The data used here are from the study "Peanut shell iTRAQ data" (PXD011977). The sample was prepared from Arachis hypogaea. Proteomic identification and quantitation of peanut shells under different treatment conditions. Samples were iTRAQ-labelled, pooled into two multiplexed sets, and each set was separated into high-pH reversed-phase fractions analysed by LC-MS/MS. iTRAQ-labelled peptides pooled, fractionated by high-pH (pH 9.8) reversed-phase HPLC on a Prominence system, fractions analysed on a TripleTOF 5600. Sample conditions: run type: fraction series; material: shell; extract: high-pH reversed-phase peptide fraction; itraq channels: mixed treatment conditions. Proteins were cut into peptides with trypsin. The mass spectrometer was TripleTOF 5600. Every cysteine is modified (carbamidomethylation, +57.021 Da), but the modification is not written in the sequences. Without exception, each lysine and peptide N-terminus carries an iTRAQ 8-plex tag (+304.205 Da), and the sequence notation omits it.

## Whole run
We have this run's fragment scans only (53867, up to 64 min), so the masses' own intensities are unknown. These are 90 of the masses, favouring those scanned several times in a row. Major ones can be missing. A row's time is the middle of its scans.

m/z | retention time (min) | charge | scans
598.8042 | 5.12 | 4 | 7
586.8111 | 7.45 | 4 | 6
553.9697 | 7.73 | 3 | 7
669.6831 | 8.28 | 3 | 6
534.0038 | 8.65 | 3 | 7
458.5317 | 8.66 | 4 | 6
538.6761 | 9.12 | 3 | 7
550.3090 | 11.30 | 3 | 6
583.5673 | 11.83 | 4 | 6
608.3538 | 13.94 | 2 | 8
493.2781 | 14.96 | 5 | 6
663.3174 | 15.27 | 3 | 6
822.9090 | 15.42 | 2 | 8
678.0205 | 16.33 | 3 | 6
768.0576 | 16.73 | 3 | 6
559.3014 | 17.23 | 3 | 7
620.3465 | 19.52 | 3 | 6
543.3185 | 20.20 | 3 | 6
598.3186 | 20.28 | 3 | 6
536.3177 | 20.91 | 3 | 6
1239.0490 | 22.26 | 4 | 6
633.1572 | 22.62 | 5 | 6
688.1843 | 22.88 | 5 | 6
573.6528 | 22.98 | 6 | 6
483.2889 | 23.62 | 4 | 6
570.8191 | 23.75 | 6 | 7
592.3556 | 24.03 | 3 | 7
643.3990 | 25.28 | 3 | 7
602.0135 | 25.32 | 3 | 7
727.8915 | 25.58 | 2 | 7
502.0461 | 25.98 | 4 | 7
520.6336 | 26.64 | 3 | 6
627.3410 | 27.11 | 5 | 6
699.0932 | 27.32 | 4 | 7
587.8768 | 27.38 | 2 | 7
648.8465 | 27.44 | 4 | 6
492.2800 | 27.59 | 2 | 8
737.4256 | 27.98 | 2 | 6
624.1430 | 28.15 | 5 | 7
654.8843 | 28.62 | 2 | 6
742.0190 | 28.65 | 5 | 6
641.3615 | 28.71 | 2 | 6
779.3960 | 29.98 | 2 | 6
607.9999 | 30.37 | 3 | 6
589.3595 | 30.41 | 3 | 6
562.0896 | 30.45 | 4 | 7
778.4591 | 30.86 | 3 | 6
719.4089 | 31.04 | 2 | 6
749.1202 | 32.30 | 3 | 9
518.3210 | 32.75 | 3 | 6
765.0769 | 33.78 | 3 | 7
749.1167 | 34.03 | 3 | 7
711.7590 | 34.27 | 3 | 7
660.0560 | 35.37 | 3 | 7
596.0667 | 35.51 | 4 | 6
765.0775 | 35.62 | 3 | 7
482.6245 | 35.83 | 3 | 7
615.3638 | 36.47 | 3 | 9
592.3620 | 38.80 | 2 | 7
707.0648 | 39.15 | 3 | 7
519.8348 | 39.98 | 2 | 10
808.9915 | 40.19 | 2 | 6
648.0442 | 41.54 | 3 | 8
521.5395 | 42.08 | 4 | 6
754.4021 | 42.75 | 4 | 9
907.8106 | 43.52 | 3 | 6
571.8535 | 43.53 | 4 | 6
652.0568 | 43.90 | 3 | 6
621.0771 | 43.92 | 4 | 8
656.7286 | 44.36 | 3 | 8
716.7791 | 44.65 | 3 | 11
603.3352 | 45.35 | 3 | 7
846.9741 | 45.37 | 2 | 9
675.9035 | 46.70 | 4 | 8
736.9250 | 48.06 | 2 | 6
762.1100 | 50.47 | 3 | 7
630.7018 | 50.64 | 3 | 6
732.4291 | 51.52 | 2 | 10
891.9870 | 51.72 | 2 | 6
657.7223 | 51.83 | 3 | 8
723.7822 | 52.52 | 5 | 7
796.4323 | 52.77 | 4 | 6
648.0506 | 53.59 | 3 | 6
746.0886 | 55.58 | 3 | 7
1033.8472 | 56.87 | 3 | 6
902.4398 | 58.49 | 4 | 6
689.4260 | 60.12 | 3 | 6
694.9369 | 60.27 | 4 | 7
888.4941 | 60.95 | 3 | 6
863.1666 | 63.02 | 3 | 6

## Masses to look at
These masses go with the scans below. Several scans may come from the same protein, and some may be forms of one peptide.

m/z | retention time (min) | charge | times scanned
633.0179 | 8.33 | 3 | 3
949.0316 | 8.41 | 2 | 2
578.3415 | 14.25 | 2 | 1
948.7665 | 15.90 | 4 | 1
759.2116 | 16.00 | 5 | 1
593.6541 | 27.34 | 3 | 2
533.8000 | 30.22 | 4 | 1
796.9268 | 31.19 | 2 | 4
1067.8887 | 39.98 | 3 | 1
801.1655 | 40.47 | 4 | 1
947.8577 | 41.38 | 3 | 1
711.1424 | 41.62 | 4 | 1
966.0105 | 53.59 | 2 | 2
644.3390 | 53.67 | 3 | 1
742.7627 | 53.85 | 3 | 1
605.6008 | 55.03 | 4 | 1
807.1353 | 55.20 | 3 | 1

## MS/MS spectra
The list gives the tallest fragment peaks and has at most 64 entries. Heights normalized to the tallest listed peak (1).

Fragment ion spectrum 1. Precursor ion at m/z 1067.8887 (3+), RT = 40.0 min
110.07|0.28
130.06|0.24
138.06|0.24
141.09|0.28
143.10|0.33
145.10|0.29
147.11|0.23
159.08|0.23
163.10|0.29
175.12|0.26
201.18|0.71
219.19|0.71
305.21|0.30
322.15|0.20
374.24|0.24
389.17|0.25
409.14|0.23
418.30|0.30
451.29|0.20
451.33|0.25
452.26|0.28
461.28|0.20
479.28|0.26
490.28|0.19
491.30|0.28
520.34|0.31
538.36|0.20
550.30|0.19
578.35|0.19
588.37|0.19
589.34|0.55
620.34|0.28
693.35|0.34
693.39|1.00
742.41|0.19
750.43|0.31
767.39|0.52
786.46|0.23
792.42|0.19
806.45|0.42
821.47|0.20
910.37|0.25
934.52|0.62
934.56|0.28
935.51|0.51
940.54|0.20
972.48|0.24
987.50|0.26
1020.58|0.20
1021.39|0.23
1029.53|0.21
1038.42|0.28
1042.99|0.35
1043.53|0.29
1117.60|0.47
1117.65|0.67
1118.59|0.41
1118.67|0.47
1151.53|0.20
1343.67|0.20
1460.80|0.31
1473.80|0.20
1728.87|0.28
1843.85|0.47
Possible identities:
1) SSVDIQPEWNMHDQIPFSTFSK - high, 99%
Peak labels: 693.39 = b4, 934.52 = b6, 1117.60 = y7, 1843.85 = b13, 806.45 = b5, 1042.99 = b15++, 520.34 = y2-H2O, 1728.87 = b12, 479.28 = b2, 451.33 = y1, 786.46 = y4, 451.29 = a2, 538.36 = y2, 1020.58 = y6, 1473.80 = y10, 578.35 = b3, 550.30 = y7-H2O++

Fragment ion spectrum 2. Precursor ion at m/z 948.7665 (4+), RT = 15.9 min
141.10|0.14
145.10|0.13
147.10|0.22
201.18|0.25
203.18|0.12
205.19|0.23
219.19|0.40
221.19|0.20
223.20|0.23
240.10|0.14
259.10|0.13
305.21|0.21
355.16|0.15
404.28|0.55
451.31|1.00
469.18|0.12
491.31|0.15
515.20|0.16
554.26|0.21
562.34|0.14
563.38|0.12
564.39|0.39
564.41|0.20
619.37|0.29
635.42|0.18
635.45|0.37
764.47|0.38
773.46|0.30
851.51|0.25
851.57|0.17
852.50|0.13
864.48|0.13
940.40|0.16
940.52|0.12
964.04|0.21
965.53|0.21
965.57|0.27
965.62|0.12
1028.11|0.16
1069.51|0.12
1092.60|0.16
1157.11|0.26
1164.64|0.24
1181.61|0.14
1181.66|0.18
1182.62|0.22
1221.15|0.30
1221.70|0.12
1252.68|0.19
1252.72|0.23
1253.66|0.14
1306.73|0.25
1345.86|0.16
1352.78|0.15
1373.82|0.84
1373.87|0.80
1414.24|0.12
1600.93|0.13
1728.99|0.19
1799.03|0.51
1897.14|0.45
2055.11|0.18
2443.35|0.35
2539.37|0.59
Possible identities:
1) VSAGPGPAKPEQAQQEEQVASENSEALK - high, 99%
Peak labels: 451.31 = y1, 1373.82 = b9, 404.28 = b1, 1799.03 = b13, 764.47 = y4, 635.45 = y3, 1221.15 = b18++, 773.46 = b6, 619.37 = b4, 965.57 = y6, 1157.11 = b17++, 851.51 = y5, 964.04 = b14++, 564.41 = y2, 1252.68 = y9, 2055.11 = b15, 1092.60 = b16++, 491.31 = b2, 1181.61 = y8, 852.50 = b7-H2O, 864.48 = b12++, 1414.24 = b22++

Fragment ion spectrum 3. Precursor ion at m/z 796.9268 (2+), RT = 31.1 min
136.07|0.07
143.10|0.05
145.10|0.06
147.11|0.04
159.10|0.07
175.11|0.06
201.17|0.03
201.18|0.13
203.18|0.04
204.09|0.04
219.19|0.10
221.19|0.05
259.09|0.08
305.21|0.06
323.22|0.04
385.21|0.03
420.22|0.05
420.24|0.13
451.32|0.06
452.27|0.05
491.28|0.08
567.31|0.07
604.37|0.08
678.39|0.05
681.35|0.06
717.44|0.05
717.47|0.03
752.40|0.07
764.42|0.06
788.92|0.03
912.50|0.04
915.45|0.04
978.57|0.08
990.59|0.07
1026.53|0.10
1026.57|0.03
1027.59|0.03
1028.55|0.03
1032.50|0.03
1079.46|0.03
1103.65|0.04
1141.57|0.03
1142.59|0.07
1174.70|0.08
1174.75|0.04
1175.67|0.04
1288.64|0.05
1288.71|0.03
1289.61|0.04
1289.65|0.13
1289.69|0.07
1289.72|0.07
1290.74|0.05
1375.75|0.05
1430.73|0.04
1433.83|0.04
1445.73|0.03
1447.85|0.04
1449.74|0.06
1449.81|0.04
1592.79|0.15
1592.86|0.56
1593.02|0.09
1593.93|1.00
Possible identities:
1) FDNAYYINLR - fairly high, 90%
Peak labels: 1026.53 = y8, 752.40 = b4, 136.07 = imm. Y, 567.31 = b2, 681.35 = b3, 452.27 = b1, 1288.64 = b8-NH3, 678.39 = y5, 915.45 = b5, 912.50 = y7, 385.21 = y3-NH3, 1141.57 = y9

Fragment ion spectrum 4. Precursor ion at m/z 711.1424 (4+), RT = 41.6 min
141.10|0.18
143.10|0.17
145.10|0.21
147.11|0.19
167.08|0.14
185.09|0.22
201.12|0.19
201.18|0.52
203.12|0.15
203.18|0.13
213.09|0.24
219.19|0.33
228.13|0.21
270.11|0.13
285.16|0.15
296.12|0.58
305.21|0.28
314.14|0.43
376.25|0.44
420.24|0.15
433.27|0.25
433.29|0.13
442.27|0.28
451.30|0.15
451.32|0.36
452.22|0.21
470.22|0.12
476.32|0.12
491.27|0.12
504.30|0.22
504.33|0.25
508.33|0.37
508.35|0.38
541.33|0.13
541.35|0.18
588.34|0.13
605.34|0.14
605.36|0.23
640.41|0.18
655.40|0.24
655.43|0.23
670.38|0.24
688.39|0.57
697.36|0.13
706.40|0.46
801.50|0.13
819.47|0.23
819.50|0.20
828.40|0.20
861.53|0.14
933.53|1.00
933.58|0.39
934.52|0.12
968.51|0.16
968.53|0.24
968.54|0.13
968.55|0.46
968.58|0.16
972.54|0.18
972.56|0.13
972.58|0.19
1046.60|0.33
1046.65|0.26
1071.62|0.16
Possible identities:
1) AGATTLNIPDTVGINMPSEFGK - high, 99%
Peak labels: 933.53 = b7, 688.39 = b5-H2O, 706.40 = b5, 376.25 = b1, 508.33 = y2, 451.32 = y1, 1046.60 = b8, 305.21 = intact tag, 433.27 = b2, 655.40 = y3, 605.36 = b4, 504.30 = b3, 819.50 = b6, 285.16 = GIN internal, 968.54 = y6, 470.22 = PDTVG internal, 476.32 = a3

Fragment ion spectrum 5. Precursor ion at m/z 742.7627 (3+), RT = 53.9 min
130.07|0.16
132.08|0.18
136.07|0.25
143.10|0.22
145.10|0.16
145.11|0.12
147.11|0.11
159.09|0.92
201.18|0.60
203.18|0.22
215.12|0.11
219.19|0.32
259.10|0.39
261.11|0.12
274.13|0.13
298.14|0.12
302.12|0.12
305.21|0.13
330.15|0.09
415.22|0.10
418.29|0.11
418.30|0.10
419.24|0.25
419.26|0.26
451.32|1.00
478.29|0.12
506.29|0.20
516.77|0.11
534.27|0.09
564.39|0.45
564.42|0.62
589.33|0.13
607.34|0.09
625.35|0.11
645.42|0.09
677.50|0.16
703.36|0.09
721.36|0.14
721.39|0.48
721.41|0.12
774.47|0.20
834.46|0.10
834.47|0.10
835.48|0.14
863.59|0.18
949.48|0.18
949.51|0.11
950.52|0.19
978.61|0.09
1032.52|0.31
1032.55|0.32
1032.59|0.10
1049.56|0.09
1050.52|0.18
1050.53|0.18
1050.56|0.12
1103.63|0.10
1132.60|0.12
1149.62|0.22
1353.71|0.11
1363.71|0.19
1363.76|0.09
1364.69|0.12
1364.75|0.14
Possible identities:
1) NSTNIDTVVDWLIK - high, 99%
Peak labels: 451.32 = y1, 159.09 = imm. W, 721.39 = b4, 1032.52 = b7-H2O, 419.26 = b1, 1149.62 = b8, 506.29 = b2, 1363.71 = b10, 949.48 = b6, 1050.53 = b7, 589.33 = b3-H2O, 478.29 = a2, 834.46 = b5, 978.61 = y5, 703.36 = b4-H2O, 607.34 = b3

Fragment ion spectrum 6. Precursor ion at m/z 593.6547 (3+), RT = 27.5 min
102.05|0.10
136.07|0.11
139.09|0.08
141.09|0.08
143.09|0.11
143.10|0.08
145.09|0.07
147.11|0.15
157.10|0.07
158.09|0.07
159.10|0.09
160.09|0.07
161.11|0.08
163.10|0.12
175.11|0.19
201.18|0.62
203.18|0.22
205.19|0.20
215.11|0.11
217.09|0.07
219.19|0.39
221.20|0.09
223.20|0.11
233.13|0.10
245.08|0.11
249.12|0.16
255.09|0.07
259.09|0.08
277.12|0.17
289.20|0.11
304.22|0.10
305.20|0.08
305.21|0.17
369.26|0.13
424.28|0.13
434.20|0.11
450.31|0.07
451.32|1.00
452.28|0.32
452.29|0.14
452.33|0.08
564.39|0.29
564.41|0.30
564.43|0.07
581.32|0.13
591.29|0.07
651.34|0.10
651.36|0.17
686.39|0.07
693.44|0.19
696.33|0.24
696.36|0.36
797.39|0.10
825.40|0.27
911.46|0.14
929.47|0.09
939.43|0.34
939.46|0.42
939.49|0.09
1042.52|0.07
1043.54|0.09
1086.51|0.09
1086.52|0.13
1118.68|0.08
Possible identities:
1) FEDENFELK - high, 99%
Peak labels: 451.32 = y1, 696.36 = b3, 939.43 = b5, 452.28 = b1, 564.41 = y2, 825.40 = b4, 693.44 = y3, 424.28 = a1, 581.32 = b2, 797.39 = a4, 1086.51 = b6, 591.29 = y7-NH3++

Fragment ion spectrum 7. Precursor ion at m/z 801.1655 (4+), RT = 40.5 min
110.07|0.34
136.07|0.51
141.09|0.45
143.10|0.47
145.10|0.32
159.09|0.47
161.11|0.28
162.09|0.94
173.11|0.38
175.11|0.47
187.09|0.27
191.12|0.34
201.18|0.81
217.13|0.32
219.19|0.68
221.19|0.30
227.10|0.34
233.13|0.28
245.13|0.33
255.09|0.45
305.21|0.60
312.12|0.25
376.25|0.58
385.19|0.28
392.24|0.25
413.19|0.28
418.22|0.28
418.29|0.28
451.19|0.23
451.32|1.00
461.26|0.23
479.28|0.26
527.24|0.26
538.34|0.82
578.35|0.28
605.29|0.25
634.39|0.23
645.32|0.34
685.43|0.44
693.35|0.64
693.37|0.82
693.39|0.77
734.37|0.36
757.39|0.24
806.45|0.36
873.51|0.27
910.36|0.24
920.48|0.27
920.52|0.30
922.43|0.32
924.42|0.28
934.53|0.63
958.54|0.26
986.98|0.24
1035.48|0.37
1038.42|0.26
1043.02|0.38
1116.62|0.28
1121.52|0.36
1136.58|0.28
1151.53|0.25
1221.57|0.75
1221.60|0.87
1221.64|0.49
Same neutral mass as scan 1, in a different charge state and at about the same time. The peaks in common include scan 1's b2, b3, b4, b5, b6 and y1.
Possible identities:
1) SSVDIQPEWNMHDQIPFSTFSK - high, 99%
Peak labels: 451.32 = y1, 538.34 = y2, 693.37 = b4, 934.53 = b6, 159.09 = imm. W, 685.43 = y3, 1043.02 = b15++, 806.45 = b5, 922.43 = b13++, 578.35 = b3, 873.51 = y5, 479.28 = b2, 461.26 = b2-H2O

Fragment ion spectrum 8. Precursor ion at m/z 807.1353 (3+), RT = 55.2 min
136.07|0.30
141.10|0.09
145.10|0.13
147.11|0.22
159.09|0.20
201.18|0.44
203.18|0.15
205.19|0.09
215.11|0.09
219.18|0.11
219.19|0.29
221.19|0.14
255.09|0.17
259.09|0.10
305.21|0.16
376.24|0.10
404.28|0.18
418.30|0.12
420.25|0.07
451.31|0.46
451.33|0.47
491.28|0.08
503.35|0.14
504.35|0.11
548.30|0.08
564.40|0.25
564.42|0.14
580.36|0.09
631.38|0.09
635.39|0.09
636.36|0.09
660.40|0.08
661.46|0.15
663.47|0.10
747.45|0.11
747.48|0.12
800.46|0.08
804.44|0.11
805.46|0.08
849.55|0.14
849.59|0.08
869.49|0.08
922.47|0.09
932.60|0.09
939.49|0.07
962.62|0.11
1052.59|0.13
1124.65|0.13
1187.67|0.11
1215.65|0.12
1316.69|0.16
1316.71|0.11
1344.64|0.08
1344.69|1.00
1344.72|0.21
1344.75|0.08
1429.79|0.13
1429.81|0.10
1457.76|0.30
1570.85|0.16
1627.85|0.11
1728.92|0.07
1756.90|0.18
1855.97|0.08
Possible identities:
1) SDREFLYEILGEVIK - high, 99%
Peak labels: 1344.69 = b8, 451.31 = y1, 136.07 = imm. Y, 1457.76 = b9, 564.40 = y2, 1756.90 = b12, 1316.69 = a8, 1570.85 = b10, 1052.59 = b6, 1215.65 = b7, 1627.85 = b11, 962.62 = y6, 663.47 = y3, 922.47 = b5-NH3, 635.39 = a3, 1855.97 = b13, 939.49 = b5, 1728.92 = a12

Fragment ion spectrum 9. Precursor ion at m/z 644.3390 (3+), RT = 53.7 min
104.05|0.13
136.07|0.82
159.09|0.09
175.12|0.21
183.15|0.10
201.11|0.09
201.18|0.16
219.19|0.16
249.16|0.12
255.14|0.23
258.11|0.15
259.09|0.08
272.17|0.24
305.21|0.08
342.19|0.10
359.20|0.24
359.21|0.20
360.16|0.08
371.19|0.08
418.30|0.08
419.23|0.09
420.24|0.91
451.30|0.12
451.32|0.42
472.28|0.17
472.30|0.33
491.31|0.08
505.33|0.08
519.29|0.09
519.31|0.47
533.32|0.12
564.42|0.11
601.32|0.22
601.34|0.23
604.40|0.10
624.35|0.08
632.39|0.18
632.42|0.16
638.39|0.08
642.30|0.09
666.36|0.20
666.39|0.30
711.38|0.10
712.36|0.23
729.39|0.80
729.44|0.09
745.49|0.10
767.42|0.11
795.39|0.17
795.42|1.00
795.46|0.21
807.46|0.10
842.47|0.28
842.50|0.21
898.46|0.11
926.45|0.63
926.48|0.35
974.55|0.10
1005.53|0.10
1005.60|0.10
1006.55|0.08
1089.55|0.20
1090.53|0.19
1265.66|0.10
Possible identities:
1) DVFEMYLQEISPR - high, 99%
Peak labels: 795.42 = b4, 420.24 = b1, 136.07 = imm. Y, 729.39 = y6, 926.45 = b5, 519.31 = b2, 472.30 = y4, 842.47 = y7, 359.20 = y3, 272.17 = y2, 712.36 = y6-NH3, 255.14 = y2-NH3, 601.32 = y5, 175.12 = y1, 258.11 = QE internal, 104.05 = imm. M, 767.42 = a4, 898.46 = a5, 711.38 = y6-H2O, 1005.53 = y8, 491.31 = a2, 638.39 = a3, 305.21 = intact tag, 371.19 = LQE internal

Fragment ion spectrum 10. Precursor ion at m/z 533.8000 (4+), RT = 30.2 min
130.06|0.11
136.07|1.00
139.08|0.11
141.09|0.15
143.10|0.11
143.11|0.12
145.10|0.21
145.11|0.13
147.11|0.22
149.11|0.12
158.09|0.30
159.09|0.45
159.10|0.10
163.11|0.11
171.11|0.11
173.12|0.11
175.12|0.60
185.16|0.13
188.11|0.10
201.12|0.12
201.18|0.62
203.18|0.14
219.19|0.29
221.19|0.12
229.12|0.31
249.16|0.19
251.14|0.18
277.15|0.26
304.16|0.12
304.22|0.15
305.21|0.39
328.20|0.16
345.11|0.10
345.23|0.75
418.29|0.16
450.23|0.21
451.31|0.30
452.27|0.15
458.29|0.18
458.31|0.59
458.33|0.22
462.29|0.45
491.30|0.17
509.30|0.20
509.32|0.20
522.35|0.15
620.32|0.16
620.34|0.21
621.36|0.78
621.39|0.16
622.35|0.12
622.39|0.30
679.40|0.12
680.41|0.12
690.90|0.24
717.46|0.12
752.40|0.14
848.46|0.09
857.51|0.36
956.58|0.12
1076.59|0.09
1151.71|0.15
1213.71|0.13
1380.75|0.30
Possible identities:
1) WKLDNDMYLVAR - high, 99%
Peak labels: 621.36 = y5, 345.23 = y3, 175.12 = y1, 458.31 = y4, 159.09 = imm. W, 462.29 = b2++, 305.21 = intact tag, 158.09 = y1-NH3, 1380.75 = b6, 690.90 = b6++, 491.30 = b1, 328.20 = y3-NH3, 1151.71 = b4, 752.40 = y6, 173.12 = y3++

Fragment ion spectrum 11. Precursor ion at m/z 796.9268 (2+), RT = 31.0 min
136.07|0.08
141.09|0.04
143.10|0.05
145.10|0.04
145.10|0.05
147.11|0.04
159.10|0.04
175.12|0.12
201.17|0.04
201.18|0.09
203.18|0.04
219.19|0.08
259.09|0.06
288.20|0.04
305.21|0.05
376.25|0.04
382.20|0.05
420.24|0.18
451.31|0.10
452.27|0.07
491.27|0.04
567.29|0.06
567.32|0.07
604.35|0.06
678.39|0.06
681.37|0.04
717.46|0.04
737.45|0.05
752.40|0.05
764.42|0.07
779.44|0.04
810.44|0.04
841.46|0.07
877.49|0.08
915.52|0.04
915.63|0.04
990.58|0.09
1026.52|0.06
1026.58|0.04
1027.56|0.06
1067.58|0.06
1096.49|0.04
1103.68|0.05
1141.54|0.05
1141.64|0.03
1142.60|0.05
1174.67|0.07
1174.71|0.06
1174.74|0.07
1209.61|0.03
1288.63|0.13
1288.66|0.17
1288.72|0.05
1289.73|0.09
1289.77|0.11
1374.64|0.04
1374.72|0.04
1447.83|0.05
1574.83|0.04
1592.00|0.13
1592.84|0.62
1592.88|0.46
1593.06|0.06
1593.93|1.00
The same precursor as scan 3 and at about the same time. Shared peaks include scan 3's b1, b2, b4, y5 and y8.
Possible identities:
1) FDNAYYINLR - fairly high, 90%
Peak labels: 1592.84 = parent, 1288.63 = b8-NH3, 175.12 = y1, 136.07 = imm. Y, 452.27 = b1, 567.32 = b2, 841.46 = y6, 1026.52 = y8, 678.39 = y5, 305.21 = intact tag, 752.40 = b4, 288.20 = y2

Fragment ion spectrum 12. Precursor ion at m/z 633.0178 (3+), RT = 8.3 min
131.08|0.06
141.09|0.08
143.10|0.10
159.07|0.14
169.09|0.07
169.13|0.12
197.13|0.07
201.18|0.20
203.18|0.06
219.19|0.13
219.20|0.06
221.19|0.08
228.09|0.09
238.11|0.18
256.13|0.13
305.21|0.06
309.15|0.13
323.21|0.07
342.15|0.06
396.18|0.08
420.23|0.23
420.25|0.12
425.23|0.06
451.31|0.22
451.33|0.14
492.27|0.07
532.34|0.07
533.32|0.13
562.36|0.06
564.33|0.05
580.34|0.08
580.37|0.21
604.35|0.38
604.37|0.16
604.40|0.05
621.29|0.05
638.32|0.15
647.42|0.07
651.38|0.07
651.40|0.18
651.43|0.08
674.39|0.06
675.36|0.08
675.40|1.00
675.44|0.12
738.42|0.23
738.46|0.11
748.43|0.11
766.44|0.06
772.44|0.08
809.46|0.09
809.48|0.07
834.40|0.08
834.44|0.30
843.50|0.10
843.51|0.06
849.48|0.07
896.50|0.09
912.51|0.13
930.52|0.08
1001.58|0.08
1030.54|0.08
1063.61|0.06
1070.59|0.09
Possible identities:
1) DIAAPASASASAEK - high, 99%
Peak labels: 675.40 = b4, 604.35 = b3, 738.42 = y4, 420.23 = b1, 580.37 = y2, 651.40 = y3, 451.33 = y1, 256.13 = PAS internal, 912.51 = b7-H2O, 533.32 = b2, 843.50 = b6, 1070.59 = b9-H2O, 809.46 = y5, 896.50 = y6, 930.52 = b7, 772.44 = b5, 562.36 = y2-H2O

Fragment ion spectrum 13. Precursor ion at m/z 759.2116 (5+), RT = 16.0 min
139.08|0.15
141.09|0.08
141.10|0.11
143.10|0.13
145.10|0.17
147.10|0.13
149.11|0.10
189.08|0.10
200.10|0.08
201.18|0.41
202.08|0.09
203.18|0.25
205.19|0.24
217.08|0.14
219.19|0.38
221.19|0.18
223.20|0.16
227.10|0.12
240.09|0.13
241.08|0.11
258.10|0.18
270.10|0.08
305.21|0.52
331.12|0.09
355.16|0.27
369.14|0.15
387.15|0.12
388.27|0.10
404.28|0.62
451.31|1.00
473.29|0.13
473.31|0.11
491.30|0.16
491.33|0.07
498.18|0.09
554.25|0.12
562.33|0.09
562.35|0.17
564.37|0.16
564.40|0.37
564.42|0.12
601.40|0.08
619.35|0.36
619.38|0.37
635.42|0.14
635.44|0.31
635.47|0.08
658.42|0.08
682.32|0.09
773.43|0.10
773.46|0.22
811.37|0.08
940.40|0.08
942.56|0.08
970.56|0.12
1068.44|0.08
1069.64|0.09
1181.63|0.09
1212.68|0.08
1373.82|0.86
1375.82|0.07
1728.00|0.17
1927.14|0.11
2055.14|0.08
The same neutral mass as scan 2, in a different charge state and at about the same time. Recurring here: scan 2's b4, b6, b9, b15, y1, y2, y3 and y8.
Possible identities:
1) VSAGPGPAKPEQAQQEEQVASENSEALK - fairly high, 90%
Peak labels: 451.31 = y1, 1373.82 = b9, 404.28 = b1, 619.38 = b4, 564.40 = y2, 635.44 = y3, 773.46 = b6, 1728.00 = b12, 562.35 = b3, 491.30 = b2, 554.25 = PEQAQ internal, 387.15 = QEE internal, 473.31 = b2-H2O, 331.12 = SEN internal, 1181.63 = y8, 2055.14 = b15, 601.40 = PAK internal

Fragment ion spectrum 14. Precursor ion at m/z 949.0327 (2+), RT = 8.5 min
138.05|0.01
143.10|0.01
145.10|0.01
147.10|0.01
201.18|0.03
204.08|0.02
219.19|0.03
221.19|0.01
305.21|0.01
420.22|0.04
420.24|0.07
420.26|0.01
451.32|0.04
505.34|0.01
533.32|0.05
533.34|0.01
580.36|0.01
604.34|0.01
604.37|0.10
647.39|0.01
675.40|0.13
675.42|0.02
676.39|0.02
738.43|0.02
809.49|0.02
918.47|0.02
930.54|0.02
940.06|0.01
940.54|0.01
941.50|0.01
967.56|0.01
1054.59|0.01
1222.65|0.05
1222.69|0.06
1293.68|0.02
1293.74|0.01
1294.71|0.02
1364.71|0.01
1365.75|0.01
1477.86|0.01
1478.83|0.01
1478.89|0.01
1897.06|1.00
The same neutral mass as scan 12, at another charge and at about the same time. Shared peaks include that scan's b1, b2, b3, b4, b7, y1, y2 and y4.
Possible identities:
1) DIAAPASASASAEK - high, 99%
Peak labels: 675.40 = b4, 604.37 = b3, 420.24 = b1, 1222.65 = y10, 533.32 = b2, 451.32 = y1, 1293.68 = y11, 738.43 = y4, 930.54 = b7, 505.34 = a2, 1054.59 = y8, 580.36 = y2, 1364.71 = y12

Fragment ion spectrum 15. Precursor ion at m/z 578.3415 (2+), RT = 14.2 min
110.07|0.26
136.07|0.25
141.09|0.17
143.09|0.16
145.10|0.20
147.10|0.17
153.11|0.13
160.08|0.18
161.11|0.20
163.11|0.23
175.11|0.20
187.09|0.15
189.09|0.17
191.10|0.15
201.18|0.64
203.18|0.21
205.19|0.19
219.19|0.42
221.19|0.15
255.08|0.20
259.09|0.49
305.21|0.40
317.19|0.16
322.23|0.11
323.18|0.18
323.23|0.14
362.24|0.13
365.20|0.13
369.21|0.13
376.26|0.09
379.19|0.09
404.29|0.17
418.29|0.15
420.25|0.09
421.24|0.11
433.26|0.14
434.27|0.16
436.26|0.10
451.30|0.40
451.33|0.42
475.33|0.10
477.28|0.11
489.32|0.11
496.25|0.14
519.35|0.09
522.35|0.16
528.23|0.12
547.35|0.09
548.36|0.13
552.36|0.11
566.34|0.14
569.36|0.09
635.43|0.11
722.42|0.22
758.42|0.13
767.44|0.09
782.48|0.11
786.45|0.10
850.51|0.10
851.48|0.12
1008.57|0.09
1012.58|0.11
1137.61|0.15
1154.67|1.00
Possible identities: no peptide assigned

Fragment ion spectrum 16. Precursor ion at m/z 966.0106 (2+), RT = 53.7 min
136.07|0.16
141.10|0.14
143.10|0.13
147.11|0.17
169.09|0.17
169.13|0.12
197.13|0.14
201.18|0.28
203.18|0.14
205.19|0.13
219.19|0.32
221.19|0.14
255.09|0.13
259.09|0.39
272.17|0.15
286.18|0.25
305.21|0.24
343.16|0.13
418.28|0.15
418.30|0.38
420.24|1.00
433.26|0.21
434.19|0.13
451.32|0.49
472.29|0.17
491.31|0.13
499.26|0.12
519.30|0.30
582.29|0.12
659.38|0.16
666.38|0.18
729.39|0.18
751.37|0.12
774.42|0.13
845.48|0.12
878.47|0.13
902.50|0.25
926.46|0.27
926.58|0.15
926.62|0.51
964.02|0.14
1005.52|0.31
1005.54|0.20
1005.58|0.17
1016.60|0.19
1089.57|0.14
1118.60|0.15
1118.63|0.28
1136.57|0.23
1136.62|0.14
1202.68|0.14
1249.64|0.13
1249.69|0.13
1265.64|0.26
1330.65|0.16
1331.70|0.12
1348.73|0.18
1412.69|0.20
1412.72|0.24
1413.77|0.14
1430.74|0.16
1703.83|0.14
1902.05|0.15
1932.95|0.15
The same neutral mass as scan 9, at another charge and at about the same time. Shared peaks include that scan's b1, b2, b5, y2, y4, y6 and y8.
Possible identities:
1) DVFEMYLQEISPR - high, 99%
Peak labels: 420.24 = b1, 519.30 = b2, 926.46 = b5, 305.21 = intact tag, 1136.57 = y9, 1412.69 = y11, 1005.54 = y8, 666.38 = b3, 729.39 = y6, 472.29 = y4, 136.07 = imm. Y, 1330.65 = b8, 272.17 = y2, 491.31 = a2

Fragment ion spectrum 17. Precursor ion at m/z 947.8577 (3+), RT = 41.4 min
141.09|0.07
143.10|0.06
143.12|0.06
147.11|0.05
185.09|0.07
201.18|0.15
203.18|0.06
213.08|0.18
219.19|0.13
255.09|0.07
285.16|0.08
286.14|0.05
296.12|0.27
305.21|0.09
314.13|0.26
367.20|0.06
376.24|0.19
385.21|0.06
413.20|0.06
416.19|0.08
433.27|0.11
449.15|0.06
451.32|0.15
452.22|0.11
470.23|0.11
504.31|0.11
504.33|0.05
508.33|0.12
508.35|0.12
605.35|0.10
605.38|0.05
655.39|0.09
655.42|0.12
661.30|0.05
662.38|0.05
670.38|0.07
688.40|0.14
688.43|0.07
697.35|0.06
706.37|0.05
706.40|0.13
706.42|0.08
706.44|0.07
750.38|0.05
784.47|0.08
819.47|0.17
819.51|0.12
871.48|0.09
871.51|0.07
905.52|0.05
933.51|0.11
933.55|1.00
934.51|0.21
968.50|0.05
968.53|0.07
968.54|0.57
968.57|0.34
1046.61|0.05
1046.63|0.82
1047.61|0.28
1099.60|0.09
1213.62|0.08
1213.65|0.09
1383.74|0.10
Same neutral mass as scan 4, at another charge and at about the same time. Shared peaks include scan 4's b2, b3, b4, b5, b8, y1, y2 and y6.
Possible identities:
1) AGATTLNIPDTVGINMPSEFGK - high, 99%
Peak labels: 968.54 = y6, 296.12 = PDT-H2O internal, 314.13 = PDT internal, 376.24 = b1, 819.47 = b6, 451.32 = y1, 688.40 = b5-H2O, 706.40 = b5, 508.33 = y2, 504.31 = b3, 433.27 = b2, 605.35 = b4, 1383.74 = y10, 871.48 = y5, 305.21 = intact tag, 1099.60 = y7, 285.16 = GIN internal, 1213.62 = y8, 416.19 = GINM internal, 413.20 = PDTV internal, 1046.61 = b8

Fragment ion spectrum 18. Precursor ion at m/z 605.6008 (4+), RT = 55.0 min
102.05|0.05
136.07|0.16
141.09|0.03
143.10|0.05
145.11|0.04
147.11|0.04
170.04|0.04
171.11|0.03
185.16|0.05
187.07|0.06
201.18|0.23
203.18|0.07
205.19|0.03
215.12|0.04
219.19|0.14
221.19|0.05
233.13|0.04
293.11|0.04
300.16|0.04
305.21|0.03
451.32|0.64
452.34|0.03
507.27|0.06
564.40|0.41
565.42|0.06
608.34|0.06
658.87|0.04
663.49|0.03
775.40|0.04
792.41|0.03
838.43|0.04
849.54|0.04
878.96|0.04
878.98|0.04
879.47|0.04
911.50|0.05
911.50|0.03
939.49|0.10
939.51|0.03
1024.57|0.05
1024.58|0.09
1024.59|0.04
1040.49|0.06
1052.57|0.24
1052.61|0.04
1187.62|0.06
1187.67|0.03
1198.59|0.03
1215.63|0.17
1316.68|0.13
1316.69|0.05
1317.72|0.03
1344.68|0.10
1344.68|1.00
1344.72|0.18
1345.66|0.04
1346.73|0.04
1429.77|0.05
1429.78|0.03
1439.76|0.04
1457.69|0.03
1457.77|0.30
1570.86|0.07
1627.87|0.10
Same neutral mass as scan 8, in a different charge state and at about the same time. Shared peaks include scan 8's b6, b7, b8, b9, b10, b11, y1 and y2.
Possible identities:
1) SDREFLYEILGEVIK - high, 99%
Peak labels: 451.32 = y1, 564.40 = y2, 1457.77 = b9, 1052.57 = b6, 1215.63 = b7, 136.07 = imm. Y, 1316.68 = a8, 1344.68 = b8, 1627.87 = b11, 939.49 = b5, 1024.58 = a6, 1570.86 = b10, 507.27 = b2, 187.07 = GE internal, 911.50 = a5, 102.05 = imm. E, 1429.77 = a9, 878.96 = b12++, 775.40 = b4-NH3, 1439.76 = b9-H2O, 293.11 = YE internal, 849.54 = y5, 300.16 = LGE internal, 171.11 = LG internal, 792.41 = b4, 1198.59 = b7-NH3

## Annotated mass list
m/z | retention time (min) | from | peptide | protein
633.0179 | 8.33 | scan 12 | DIAAPASASASAEK | 2-isopropylmalate synthase (A0A444XTV0)
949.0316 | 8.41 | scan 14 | DIAAPASASASAEK | 2-isopropylmalate synthase (A0A444XTV0)
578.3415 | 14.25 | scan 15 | no label | -
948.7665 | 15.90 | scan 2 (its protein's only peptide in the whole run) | VSAGPGPAKPEQAQQEEQVASENSEALK | GrpE protein homolog (A0A444YQR0) (rests on one peptide)
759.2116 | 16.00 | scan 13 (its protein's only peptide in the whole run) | VSAGPGPAKPEQAQQEEQVASENSEALK | GrpE protein homolog (A0A444YQR0) (rests on one peptide)
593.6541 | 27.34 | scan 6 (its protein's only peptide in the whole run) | FEDENFELK | peptidylprolyl isomerase (A0A445B783) (rests on one peptide)
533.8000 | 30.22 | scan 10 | WKLDNDMYLVAR | Eukaryotic translation initiation factor 3 subunit D (A0A444WYH7)
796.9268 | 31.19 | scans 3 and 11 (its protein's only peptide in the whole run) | FDNAYYINLR | PNC1 (rests on one peptide)
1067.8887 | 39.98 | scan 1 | SSVDIQPEWNMHDQIPFSTFSK | Eukaryotic translation initiation factor 3 subunit D (A0A444WYH7)
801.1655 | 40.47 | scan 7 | SSVDIQPEWNMHDQIPFSTFSK | Eukaryotic translation initiation factor 3 subunit D (A0A444WYH7)
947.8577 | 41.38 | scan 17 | AGATTLNIPDTVGINMPSEFGK | 2-isopropylmalate synthase (A0A444XTV0)
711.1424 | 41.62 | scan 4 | AGATTLNIPDTVGINMPSEFGK | 2-isopropylmalate synthase (A0A444XTV0)
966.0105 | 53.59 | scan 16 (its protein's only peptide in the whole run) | DVFEMYLQEISPR | PPPDE domain-containing protein (A0A445BRY7) (rests on one peptide)
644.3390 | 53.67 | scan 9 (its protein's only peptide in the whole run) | DVFEMYLQEISPR | PPPDE domain-containing protein (A0A445BRY7) (rests on one peptide)
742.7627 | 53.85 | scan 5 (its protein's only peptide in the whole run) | NSTNIDTVVDWLIK | a variant or close relative of ADP-ribosylation factor-like protein 8A (A0A444ZAM2) (rests on one peptide)
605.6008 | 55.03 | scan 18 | SDREFLYEILGEVIK | 2-isopropylmalate synthase (A0A444XTV0)
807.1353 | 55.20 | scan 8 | SDREFLYEILGEVIK | 2-isopropylmalate synthase (A0A444XTV0)

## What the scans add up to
- Scans 1, 7 and 10: 2 peptides of Eukaryotic translation initiation factor 3 subunit D (Ahy_A10g051089, A0A444WYH7). These scans cover residues 161-182 and 362-373 of its 567 residues.
- Scans 4, 8, 12, 14, 17 and 18: 3 peptides of 2-isopropylmalate synthase (Ahy_B09g099473, A0A444XTV0). These scans cover residues 229-265 and 622-635 of its 710 residues.